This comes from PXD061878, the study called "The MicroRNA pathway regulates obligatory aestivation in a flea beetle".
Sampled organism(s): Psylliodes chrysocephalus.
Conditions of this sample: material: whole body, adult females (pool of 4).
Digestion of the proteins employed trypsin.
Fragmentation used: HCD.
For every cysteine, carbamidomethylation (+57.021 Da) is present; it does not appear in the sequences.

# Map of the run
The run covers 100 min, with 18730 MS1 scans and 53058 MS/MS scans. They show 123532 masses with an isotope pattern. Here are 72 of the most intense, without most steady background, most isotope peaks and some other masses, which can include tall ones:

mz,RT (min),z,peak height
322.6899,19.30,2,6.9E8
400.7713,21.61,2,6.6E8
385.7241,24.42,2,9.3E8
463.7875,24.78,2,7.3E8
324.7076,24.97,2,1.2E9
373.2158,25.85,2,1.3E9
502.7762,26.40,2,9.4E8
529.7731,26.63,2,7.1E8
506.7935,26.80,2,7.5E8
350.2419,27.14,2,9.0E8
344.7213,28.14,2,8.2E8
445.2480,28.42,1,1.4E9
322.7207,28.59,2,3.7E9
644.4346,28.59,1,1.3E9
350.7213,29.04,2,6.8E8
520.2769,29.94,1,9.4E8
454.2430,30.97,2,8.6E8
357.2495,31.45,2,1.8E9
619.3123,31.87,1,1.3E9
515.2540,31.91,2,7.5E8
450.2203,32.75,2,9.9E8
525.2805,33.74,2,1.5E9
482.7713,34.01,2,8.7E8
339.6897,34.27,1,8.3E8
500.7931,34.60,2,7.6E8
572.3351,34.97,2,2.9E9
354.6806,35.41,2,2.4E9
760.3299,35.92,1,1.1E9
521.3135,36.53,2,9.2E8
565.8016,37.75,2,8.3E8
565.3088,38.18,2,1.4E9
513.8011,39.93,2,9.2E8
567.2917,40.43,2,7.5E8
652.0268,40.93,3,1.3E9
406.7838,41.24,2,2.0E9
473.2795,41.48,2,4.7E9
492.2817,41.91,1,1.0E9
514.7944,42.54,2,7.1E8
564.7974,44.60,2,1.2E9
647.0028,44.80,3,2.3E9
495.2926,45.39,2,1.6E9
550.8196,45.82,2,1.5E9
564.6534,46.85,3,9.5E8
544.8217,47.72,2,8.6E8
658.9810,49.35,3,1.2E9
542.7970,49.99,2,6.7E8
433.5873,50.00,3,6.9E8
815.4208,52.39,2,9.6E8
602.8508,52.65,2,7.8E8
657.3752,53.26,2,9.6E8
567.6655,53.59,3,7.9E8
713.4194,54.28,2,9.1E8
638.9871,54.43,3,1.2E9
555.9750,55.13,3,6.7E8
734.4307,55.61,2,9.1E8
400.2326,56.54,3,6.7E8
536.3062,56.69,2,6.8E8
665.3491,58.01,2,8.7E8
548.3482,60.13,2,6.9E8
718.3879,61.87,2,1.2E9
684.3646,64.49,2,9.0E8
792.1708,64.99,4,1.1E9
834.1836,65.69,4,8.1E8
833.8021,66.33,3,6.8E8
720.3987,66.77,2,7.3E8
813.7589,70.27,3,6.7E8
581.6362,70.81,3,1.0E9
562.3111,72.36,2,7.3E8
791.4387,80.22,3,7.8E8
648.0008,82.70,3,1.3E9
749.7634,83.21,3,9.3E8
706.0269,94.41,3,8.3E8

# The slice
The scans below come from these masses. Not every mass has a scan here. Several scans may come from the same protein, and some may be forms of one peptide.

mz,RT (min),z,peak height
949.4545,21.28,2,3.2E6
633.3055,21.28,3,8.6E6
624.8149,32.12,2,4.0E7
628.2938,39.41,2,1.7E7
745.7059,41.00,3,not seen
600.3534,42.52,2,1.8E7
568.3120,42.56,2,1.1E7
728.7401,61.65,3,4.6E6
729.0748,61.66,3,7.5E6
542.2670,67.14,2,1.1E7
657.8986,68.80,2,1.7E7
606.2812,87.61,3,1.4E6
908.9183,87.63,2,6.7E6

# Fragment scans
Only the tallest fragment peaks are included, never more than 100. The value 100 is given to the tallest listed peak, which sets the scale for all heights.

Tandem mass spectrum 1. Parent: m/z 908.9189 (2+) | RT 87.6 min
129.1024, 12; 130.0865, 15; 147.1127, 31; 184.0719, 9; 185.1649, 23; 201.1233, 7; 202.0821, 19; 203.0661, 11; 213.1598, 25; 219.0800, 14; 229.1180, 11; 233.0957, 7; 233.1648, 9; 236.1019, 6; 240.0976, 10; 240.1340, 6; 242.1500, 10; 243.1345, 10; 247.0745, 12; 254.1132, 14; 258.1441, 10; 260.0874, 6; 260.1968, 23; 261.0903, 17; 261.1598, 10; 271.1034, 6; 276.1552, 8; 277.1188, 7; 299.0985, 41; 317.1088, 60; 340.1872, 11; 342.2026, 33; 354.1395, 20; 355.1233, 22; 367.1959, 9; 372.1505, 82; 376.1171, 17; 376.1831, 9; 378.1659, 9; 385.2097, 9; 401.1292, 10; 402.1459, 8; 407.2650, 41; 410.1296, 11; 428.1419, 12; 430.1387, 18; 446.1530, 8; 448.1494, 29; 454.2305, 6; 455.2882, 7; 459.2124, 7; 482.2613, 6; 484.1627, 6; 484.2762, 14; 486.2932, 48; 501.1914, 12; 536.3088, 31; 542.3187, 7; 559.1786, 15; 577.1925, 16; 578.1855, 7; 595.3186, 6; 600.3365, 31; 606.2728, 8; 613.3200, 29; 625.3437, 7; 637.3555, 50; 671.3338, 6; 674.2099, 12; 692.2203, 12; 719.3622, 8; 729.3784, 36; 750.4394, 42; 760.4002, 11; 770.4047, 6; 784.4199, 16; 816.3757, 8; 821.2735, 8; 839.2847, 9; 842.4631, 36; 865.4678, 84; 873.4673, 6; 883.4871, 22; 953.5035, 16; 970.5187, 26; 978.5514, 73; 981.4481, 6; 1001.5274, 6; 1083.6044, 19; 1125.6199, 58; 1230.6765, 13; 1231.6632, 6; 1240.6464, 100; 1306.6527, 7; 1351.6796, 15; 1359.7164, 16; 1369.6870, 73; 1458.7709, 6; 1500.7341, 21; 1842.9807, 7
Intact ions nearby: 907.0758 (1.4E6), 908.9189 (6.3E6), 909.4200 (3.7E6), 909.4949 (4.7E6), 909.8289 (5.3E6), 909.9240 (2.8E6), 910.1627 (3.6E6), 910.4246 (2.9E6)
Labelled peaks: y1 147.1127; y2 260.1968; y3 407.2650; y4 536.3088; y5 637.3555; y6 750.4394; y7 865.4678; y8 978.5514; y9 1125.6199; y10 1240.6464; y11 1369.6870; y12 1500.7341; b3 202.0821; b4 317.1088; b5 448.1494; b6 577.1925; b7 692.2203; b8 839.2847; y1-H2O 129.1024; y1-NH3 130.0865; y11-H2O 1351.6796; b3-H2O 184.0719; b4-H2O 299.0985; b5-H2O 430.1387; b6-H2O 559.1786; b7-H2O 674.2099; b8-H2O 821.2735; int(LD-CO) 201.1233; int(SD) 203.0661; int(DM-CO) 219.0800; int(LD) 229.1180; int(ME-CO) 233.0957; int(FL-CO) 233.1648; int(DM) 247.0745; int(GSD) 260.0874; int(ME) 261.0903; int(FL) 261.1598; int(EF) 277.1188; int(LDL) 342.2026; int(DME) 376.1171; int(TEF) 378.1659
Best match: GGSDMEDFLDLTEFLK
Reliability: very high, 99%
Runners-up: none in contention

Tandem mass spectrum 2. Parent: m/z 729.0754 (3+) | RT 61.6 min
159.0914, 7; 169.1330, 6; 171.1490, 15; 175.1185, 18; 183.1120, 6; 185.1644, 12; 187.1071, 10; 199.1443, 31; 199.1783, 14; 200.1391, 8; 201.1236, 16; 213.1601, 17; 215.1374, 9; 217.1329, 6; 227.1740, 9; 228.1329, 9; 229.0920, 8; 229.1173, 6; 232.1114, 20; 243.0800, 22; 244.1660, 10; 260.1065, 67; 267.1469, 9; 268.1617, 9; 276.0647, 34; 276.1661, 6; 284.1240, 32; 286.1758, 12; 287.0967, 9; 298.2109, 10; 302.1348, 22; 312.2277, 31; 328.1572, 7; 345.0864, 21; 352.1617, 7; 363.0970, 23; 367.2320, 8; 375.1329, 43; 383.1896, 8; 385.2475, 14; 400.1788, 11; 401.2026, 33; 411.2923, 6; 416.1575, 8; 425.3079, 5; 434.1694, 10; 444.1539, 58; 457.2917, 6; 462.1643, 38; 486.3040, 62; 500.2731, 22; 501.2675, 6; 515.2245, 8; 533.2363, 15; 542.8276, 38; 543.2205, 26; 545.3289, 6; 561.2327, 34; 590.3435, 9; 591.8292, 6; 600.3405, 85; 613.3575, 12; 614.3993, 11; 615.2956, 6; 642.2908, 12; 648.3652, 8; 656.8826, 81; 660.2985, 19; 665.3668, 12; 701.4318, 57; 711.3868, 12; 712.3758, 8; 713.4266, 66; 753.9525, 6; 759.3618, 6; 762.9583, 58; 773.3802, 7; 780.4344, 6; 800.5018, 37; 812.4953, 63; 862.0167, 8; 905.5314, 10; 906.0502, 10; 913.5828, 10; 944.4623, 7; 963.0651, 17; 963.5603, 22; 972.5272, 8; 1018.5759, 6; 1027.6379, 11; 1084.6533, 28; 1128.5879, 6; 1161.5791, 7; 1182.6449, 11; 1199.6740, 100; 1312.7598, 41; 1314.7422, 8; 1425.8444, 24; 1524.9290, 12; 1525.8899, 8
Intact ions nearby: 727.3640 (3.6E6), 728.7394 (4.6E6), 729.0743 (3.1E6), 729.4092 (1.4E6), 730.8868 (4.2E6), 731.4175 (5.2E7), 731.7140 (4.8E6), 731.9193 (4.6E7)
Labelled peaks: y1 175.1185; y2 276.1661; y4 486.3040; y5 614.3993; y6 701.4318; y7 800.5018; y8 913.5828; y8++ 457.2917; y9 1027.6379; y10 1084.6533; y10++ 542.8276; y11 1199.6740; y11++ 600.3405; y12 1312.7598; y12++ 656.8826; y13 1425.8444; y13++ 713.4266; y14 1524.9290; y14++ 762.9583; y15++ 812.4953; y16++ 862.0167; y17++ 905.5314; y18++ 963.0651; b2 260.1065; b3 375.1329; b4 462.1643; b5 561.2327; b6 660.2985; b7 759.3618; y11-NH3 1182.6449; y11-NH3++ 591.8292; y12-NH3++ 648.3652; y14-H2O++ 753.9525; b4-H2O 444.1539; b5-H2O 543.2205; b6-H2O 642.2908; a2 232.1114; a4 434.1694; a5 533.2363; int(VV-CO) 171.1490; int(VL-CO) 185.1644; int(SV) 187.1071; int(VV) 199.1443; int(LL-CO) 199.1783; int(NL-CO) 200.1391; int(LN[Deamidated]-CO) 201.1236; int(VL) 213.1601; int(LT) 215.1374; int(LL) 227.1740; int(NL) 228.1329; int(LN[Deamidated]) 229.1173; int(CD) 276.0647; int(DSV-H2O) 284.1240; int(SVV) 286.1758; int(N[Deamidated]GN) 287.0967; int(VVV) 298.2109; int(DSV) 302.1348; int(VVL) 312.2277; int(CDS-H2O) 345.0864; int(CDS) 363.0970; int(SVVV) 385.2475; int(DSVV) 401.2026; y18++ 13C 963.5603
Best match: VCDSVVVLLN[Deamidated]GNLVSKPLTR isolated at M+1
Reliability: high, 90%
Runners-up: none in contention

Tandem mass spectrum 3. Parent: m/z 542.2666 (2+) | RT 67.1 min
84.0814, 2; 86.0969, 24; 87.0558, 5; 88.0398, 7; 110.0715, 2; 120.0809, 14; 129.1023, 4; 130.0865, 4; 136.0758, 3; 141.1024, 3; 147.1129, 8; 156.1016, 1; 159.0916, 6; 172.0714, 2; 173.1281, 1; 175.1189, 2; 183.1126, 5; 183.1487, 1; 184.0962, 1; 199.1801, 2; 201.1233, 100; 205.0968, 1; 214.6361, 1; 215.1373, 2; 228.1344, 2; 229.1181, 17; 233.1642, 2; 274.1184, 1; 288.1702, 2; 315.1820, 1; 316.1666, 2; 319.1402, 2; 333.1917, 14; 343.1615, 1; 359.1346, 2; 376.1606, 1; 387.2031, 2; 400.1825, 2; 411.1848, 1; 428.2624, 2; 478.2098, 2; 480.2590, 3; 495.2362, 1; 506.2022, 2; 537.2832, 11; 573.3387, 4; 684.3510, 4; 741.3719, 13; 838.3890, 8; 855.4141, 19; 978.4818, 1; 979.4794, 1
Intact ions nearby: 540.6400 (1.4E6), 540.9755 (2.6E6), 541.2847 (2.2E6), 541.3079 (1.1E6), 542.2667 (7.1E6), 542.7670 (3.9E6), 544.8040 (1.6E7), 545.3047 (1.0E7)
Labelled peaks: y1 147.1129; y2 333.1917; y3 480.2590; y4 537.2832; y5 684.3510; y6 741.3719; y7 855.4141; b2 229.1181; b3 343.1615; b4 400.1825; y1-H2O 129.1023; y1-NH3 130.0865; y2-H2O 315.1820; y2-NH3 316.1666; y7-NH3 838.3890; a1 88.0398; a2 201.1233; int(NG) 172.0714; int(GF) 205.0968; int(LN) 228.1344; int(NGF) 319.1402; int(NGFG) 376.1606; imm K-NH3 84.0814; imm L/I 86.0969; imm N 87.0558; imm F 120.0809; imm W 159.0916
Best match: DLNGFGFWK
Reliability: very high, 99%
Runners-up: none in contention

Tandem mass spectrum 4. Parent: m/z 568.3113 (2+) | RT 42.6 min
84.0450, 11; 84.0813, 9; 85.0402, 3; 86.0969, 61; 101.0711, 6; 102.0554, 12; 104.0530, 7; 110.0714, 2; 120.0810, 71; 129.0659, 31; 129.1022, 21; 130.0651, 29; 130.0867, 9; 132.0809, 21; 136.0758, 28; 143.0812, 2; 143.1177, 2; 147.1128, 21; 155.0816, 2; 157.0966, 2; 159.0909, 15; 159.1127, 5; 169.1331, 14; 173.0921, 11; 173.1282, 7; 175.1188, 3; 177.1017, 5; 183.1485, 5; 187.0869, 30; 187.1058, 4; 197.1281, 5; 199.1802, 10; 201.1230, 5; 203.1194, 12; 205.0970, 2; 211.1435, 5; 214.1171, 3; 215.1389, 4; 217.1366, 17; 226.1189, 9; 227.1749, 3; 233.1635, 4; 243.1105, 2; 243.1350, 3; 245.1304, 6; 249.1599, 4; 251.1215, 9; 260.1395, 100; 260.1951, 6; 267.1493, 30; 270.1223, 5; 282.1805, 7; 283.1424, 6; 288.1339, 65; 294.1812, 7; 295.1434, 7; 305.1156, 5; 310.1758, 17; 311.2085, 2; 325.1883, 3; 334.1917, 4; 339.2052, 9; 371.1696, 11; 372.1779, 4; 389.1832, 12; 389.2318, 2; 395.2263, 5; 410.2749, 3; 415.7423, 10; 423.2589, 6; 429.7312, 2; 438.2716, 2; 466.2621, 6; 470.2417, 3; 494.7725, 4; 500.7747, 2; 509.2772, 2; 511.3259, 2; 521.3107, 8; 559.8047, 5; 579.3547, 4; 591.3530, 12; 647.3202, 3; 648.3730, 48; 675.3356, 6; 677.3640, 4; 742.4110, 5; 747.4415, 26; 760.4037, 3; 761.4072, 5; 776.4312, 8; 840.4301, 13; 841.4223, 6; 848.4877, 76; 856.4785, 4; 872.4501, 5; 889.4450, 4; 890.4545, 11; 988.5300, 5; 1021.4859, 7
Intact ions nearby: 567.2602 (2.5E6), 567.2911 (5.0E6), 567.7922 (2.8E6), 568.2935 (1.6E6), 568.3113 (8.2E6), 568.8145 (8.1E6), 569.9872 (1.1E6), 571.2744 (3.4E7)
Labelled peaks: y1 147.1128; y2 310.1758; y3 423.2589; y5 591.3530; y6 648.3730; y7 747.4415; y8 848.4877; b2 288.1339; b3 389.1832; y1-H2O 129.1022; y1-NH3 130.0867; y8-H2O++ 415.7423; y9-NH3++ 509.2772; b2-H2O 270.1223; b3-H2O 371.1696; b4-H2O 470.2417; a2 260.1395; precursor-NH3++ 559.8047; int(GP) 155.0816; int(VG) 157.0966; int(TV-CO) 173.1282; int(TV) 201.1230; int(GPA) 226.1189; int(PAL) 282.1805; int(VGPA) 325.1883; int(GPAL) 339.2052; imm K-NH3 84.0813; imm L/I 86.0969; imm Y 136.0758; imm W 159.0909
Best match: TWTVGPALYK
Reliability: very high, 99%
Runners-up: none in contention

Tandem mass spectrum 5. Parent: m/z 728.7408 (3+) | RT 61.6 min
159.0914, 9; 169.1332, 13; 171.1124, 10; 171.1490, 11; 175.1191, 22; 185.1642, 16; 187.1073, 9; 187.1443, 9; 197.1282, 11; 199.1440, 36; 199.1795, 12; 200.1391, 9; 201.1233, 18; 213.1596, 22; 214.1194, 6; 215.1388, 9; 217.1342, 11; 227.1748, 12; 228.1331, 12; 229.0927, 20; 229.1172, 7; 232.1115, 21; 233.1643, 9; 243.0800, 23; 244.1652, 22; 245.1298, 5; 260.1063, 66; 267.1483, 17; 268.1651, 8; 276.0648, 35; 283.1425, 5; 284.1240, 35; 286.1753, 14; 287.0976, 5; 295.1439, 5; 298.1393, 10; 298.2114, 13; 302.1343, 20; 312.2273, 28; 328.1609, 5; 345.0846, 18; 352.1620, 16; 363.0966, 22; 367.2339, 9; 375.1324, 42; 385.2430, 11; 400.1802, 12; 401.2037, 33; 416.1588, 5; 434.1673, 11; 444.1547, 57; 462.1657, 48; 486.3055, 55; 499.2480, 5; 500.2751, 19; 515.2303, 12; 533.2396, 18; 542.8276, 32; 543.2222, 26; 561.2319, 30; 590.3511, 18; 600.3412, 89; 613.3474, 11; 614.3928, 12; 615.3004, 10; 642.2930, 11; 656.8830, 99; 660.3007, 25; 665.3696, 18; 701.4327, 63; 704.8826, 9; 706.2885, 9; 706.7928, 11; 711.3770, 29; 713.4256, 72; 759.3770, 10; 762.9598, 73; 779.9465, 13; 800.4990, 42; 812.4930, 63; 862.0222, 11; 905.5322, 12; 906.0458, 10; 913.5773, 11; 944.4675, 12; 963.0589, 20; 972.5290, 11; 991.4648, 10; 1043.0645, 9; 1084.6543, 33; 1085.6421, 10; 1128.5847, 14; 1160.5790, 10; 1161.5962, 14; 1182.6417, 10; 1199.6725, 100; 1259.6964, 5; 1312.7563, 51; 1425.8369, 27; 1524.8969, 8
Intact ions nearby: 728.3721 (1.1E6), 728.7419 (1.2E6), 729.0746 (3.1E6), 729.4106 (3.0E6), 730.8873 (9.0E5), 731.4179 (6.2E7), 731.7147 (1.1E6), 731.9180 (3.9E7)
Labelled peaks: y1 175.1191; y4 486.3055; y5 614.3928; y6 701.4327; y7 800.4990; y8 913.5773; y10 1084.6543; y10++ 542.8276; y11 1199.6725; y11++ 600.3412; y12 1312.7563; y12++ 656.8830; y13 1425.8369; y13++ 713.4256; y14 1524.8969; y14++ 762.9598; y15++ 812.4930; y16++ 862.0222; y17++ 905.5322; y18++ 963.0589; y19++ 1043.0645; b2 260.1063; b3 375.1324; b4 462.1657; b5 561.2319; b6 660.3007; b7 759.3770; y11-NH3 1182.6417; b4-H2O 444.1547; b5-H2O 543.2222; b6-H2O 642.2930; a2 232.1115; a4 434.1673; a5 533.2396; int(VV-CO) 171.1490; int(VL-CO) 185.1642; int(SV) 187.1073; int(LT-CO) 187.1443; int(LT-H2O) 197.1282; int(VV) 199.1440; int(LL-CO) 199.1795; int(NL-CO) 200.1391; int(LN[Deamidated]-CO) 201.1233; int(VL) 213.1596; int(LT) 215.1388; int(LL) 227.1748; int(NL) 228.1331; int(LN[Deamidated]) 229.1172; int(SVV-H2O) 268.1651; int(CD) 276.0648; int(DSV-H2O) 284.1240; int(SVV) 286.1753; int(N[Deamidated]GN) 287.0976; int(VVV) 298.2114; int(DSV) 302.1343; int(VVL) 312.2273; int(CDS-H2O) 345.0846; int(CDS) 363.0966; int(SVVV) 385.2430; int(LN[Deamidated]GN) 400.1802; int(DSVV) 401.2037
Best match: VCDSVVVLLN[Deamidated]GNLVSKPLTR
Reliability: very high, 99%
Runners-up: none in contention

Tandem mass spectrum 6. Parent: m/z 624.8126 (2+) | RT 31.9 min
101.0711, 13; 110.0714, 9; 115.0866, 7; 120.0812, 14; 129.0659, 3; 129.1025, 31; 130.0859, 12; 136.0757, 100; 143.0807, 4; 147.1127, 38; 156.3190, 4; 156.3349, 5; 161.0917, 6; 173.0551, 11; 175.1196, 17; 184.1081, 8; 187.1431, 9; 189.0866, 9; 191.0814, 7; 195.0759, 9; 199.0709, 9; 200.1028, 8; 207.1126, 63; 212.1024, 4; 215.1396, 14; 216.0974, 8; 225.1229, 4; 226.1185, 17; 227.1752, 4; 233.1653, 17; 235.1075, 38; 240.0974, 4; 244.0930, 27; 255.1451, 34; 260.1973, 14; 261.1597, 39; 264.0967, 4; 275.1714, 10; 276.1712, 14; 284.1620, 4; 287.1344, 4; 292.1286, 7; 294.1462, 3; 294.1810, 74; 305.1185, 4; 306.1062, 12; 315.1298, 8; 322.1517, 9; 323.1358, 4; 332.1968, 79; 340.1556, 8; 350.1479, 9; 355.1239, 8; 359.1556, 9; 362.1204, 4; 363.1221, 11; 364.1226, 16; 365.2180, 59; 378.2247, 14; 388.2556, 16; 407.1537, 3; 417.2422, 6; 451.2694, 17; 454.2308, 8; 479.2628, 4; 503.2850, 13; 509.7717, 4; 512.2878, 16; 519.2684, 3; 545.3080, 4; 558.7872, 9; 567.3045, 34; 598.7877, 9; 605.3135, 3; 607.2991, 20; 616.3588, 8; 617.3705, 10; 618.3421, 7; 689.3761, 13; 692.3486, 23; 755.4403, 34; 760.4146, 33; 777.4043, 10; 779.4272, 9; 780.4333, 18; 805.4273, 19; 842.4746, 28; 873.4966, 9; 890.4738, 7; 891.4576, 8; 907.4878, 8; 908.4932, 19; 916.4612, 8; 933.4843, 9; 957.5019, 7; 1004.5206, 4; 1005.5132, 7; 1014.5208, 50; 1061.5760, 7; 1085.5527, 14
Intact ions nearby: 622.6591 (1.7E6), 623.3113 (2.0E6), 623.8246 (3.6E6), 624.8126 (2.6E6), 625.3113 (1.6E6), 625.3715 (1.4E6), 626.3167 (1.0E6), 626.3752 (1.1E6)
Labelled peaks: y1 175.1196; y3 417.2422; y4 545.3080; y6 755.4403; y6++ 378.2247; y7 842.4746; y8 957.5019; y9 1014.5208; y10 1085.5527; b2 235.1075; b3 292.1286; b4 407.1537; y2-NH3 287.1344; a2 207.1126; int(AGD) 244.0930; imm Q 101.0711; imm Y 136.0757
Best match: YAGDSPLQLER
Reliability: very high, 99%
Runners-up: none in contention

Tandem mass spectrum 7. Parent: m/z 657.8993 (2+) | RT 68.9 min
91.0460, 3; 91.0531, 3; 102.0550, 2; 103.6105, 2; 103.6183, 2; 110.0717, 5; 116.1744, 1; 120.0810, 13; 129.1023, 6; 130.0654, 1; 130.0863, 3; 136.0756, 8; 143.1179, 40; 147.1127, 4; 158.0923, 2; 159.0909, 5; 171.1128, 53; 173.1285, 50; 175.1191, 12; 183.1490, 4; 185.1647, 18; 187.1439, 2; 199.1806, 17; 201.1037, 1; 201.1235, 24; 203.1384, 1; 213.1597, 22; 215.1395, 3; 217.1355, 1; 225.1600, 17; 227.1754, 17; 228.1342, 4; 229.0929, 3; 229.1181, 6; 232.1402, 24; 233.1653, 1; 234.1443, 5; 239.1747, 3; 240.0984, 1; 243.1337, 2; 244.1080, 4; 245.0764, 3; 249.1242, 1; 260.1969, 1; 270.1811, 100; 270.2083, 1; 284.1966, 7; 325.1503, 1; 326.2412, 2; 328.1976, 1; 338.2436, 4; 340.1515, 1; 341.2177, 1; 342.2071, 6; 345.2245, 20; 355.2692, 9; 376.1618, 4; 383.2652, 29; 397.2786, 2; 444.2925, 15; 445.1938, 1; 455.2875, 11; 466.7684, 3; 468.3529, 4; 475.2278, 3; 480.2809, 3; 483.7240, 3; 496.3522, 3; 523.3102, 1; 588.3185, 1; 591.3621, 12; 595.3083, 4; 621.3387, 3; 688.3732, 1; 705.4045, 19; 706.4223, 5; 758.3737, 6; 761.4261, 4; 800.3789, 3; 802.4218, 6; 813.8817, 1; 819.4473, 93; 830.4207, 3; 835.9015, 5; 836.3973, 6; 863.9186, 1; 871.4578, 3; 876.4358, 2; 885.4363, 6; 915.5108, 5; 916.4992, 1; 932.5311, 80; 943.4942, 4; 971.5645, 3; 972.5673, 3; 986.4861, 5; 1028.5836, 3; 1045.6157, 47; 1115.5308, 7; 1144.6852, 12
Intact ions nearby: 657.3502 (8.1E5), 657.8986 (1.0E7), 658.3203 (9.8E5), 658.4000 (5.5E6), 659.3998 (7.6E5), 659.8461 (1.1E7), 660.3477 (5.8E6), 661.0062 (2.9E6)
Labelled peaks: y1 175.1191; y2 232.1402; y3 345.2245; y4 444.2925; y5 591.3621; y6 705.4045; y7 819.4473; y8 932.5311; y8++ 466.7684; y9 1045.6157; y9++ 523.3102; y10 1144.6852; b2 171.1128; b3 270.1811; b4 383.2652; b5 496.3522; y1-NH3 158.0923; y3-NH3 328.1976; y6-NH3 688.3732; y7-NH3 802.4218; y8-NH3 915.5108; y9-NH3 1028.5836; b7-H2O 706.4223; a2 143.1179; a4 355.2692; a5 468.3529; int(IV-CO) 185.1647; int(LI-CO) 199.1806; int(IV) 213.1597; int(LI) 227.1754; int(IN) 228.1342; int(NN) 229.0929; int(IVL) 326.2412; int(LIN) 341.2177; int(NNF) 376.1618; int(NNFV) 475.2278; imm F 120.0810
Best match: GIVLINNFVLGR
Reliability: very high, 98%
Runners-up: none in contention

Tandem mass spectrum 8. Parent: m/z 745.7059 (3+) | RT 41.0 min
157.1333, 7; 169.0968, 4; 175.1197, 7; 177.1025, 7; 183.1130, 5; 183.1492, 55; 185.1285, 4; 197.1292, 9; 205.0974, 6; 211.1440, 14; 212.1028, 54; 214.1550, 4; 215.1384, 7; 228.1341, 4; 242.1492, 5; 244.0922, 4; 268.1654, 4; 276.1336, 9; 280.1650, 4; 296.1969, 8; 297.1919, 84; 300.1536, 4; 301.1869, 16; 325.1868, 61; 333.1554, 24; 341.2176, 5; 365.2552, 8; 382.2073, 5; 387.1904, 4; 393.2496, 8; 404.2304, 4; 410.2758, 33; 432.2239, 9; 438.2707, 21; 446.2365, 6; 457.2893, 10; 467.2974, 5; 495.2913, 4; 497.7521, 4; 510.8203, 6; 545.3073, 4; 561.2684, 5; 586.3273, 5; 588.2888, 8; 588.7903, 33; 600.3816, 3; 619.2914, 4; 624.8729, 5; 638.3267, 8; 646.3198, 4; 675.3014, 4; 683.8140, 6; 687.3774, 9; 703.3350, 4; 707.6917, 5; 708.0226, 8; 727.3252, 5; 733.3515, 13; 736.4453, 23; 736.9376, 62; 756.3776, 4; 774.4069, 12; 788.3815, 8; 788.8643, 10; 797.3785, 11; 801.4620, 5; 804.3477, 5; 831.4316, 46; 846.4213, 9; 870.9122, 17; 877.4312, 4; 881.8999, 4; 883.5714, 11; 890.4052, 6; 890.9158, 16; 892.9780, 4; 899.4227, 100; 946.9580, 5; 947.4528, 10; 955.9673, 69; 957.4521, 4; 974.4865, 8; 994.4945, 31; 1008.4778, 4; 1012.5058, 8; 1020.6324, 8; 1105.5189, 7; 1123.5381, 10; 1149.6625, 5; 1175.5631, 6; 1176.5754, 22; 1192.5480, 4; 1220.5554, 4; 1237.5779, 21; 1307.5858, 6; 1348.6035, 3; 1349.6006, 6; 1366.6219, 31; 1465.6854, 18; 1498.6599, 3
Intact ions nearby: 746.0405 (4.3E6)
Labelled peaks: y3 301.1869; y4 457.2893; y5 586.3273; y6 687.3774; y7 774.4069; y8 831.4316; y9 994.4945; y9++ 497.7521; y10 1123.5381; y11 1237.5779; y11++ 619.2914; y12 1366.6219; y12++ 683.8140; y13 1465.6854; y13++ 733.3515; y14++ 797.3785; y15++ 870.9122; y16++ 899.4227; y17++ 955.9673; y18++ 1012.5058; y19+++ 707.6917; b3 212.1028; b4 325.1868; b5 438.2707; b6 495.2913; y10-H2O 1105.5189; y11-NH3 1220.5554; y12-H2O 1348.6035; y12-NH3 1349.6006; y12-NH3++ 675.3014; y14-NH3++ 788.8643; y16-NH3++ 890.9158; y17-H2O++ 946.9580; y17-NH3++ 947.4528; a4 297.1919; a5 410.2758; a6 467.2974; int(GF-CO) 177.1025; int(PI-CO) 183.1492; int(GF) 205.0974; int(PI) 211.1440; int(QV) 228.1341; int(EN) 244.0922; int(GPI) 268.1654; int(FQ) 276.1336; int(GFQ) 333.1554; int(GFQV) 432.2239; int(IGFQ) 446.2365; y19+++ 13C 708.0226
Best match: GGPIIGFQVENEYGSTERPGK
Reliability: very high, 99%
Runners-up: none in contention
Another precursor seems to contribute: QLVEHGLLVVGVAR (2+, m/z 745.45): y1 175.1197; b2 242.1492; b3 341.2176; y6 600.3816; y9 883.5714; y10 1020.6324

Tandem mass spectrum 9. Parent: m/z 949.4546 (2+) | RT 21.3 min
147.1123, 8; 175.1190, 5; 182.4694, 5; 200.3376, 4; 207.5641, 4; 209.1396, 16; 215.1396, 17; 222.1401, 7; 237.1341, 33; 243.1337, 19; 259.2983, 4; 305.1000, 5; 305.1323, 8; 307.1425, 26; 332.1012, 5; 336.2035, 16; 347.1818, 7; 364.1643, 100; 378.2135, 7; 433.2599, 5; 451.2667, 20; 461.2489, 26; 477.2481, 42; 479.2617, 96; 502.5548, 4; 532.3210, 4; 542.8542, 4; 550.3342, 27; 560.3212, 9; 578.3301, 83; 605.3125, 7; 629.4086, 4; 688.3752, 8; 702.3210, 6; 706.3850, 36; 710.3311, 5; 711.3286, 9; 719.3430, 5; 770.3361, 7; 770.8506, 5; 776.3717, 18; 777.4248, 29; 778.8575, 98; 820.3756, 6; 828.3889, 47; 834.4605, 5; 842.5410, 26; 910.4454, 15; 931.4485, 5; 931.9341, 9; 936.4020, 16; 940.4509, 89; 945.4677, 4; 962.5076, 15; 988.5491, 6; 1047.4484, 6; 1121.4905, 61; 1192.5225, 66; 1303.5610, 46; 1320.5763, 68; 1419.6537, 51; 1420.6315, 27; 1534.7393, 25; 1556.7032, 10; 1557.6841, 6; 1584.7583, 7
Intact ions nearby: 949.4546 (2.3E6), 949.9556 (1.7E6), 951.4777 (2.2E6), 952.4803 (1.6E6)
Labelled peaks: y1 147.1123; y2 307.1425; y3 364.1643; y4 477.2481; y5 605.3125; y6 719.3430; y7 776.3717; y8 936.4020; y10 1121.4905; y11 1192.5225; y12 1320.5763; y13 1419.6537; y13++ 710.3311; y14 1556.7032; y14++ 778.8575; y15++ 828.3889; b2 243.1337; b4 479.2617; b5 578.3301; b6 706.3850; b7 777.4248; b9 962.5076; b13++ 711.3286; b14 1534.7393; y6-NH3 702.3210; y12-NH3 1303.5610; y14-NH3++ 770.3361; b4-H2O 461.2489; b5-H2O 560.3212; b6-H2O 688.3752; b9-NH3 945.4677; a2 215.1396; a4 451.2667; a5 550.3342; precursor-H2O++ 940.4509; int(VH-CO) 209.1396; int(VH) 237.1341; int(CGN) 332.1012; int(VHV) 336.2035
Best match: EIVHVQAGQCGNQIGCK
Reliability: very high, 99%
Runners-up: none in contention

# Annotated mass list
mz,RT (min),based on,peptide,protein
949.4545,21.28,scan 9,EIVHVQAGQCGNQIGCK,Tubulin beta chain (A0A9P0CFZ7)
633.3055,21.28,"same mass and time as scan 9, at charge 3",EIVHVQAGQCGNQIGCK,Tubulin beta chain (A0A9P0CFZ7)
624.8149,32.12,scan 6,YAGDSPLQLER,Tubulin beta chain (A0A9P0CFZ7)
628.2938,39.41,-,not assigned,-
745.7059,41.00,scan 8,GGPIIGFQVENEYGSTERPGK,Beta-galactosidase (A0A9P0D495)
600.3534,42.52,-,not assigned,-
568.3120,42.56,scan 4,TWTVGPALYK,Beta-galactosidase (A0A9P0D495)
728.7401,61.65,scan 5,VCDSVVVLLN[Deamidated]GNLVSKPLTR,Beta-galactosidase (A0A9P0D495)
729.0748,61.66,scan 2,VCDSVVVLLN[Deamidated]GNLVSKPLTR isolated at M+1,Beta-galactosidase (A0A9P0D495)
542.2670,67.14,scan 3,DLNGFGFWK,Beta-galactosidase (A0A9P0D495)
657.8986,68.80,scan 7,GIVLINNFVLGR,Beta-galactosidase (A0A9P0D495)
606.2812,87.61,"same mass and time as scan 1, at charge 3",GGSDMEDFLDLTEFLK,Beta-galactosidase (A0A9P0D495)
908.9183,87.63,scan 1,GGSDMEDFLDLTEFLK,Beta-galactosidase (A0A9P0D495)

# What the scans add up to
- Scans 1, 2, 3, 4, 5, 7 and 8: 6 peptides of Beta-galactosidase (PSYICH_LOCUS10103, A0A9P0D495). These scans cover residues 91-106, 174-194, 449-468, 471-479, 560-569 and 590-601 of its 652 residues.
- Scans 6 and 9: 2 peptides of Tubulin beta chain (PSYICH_LOCUS1766, A0A9P0CFZ7). These scans cover residues 3-19 and 36-46 of its 449 residues.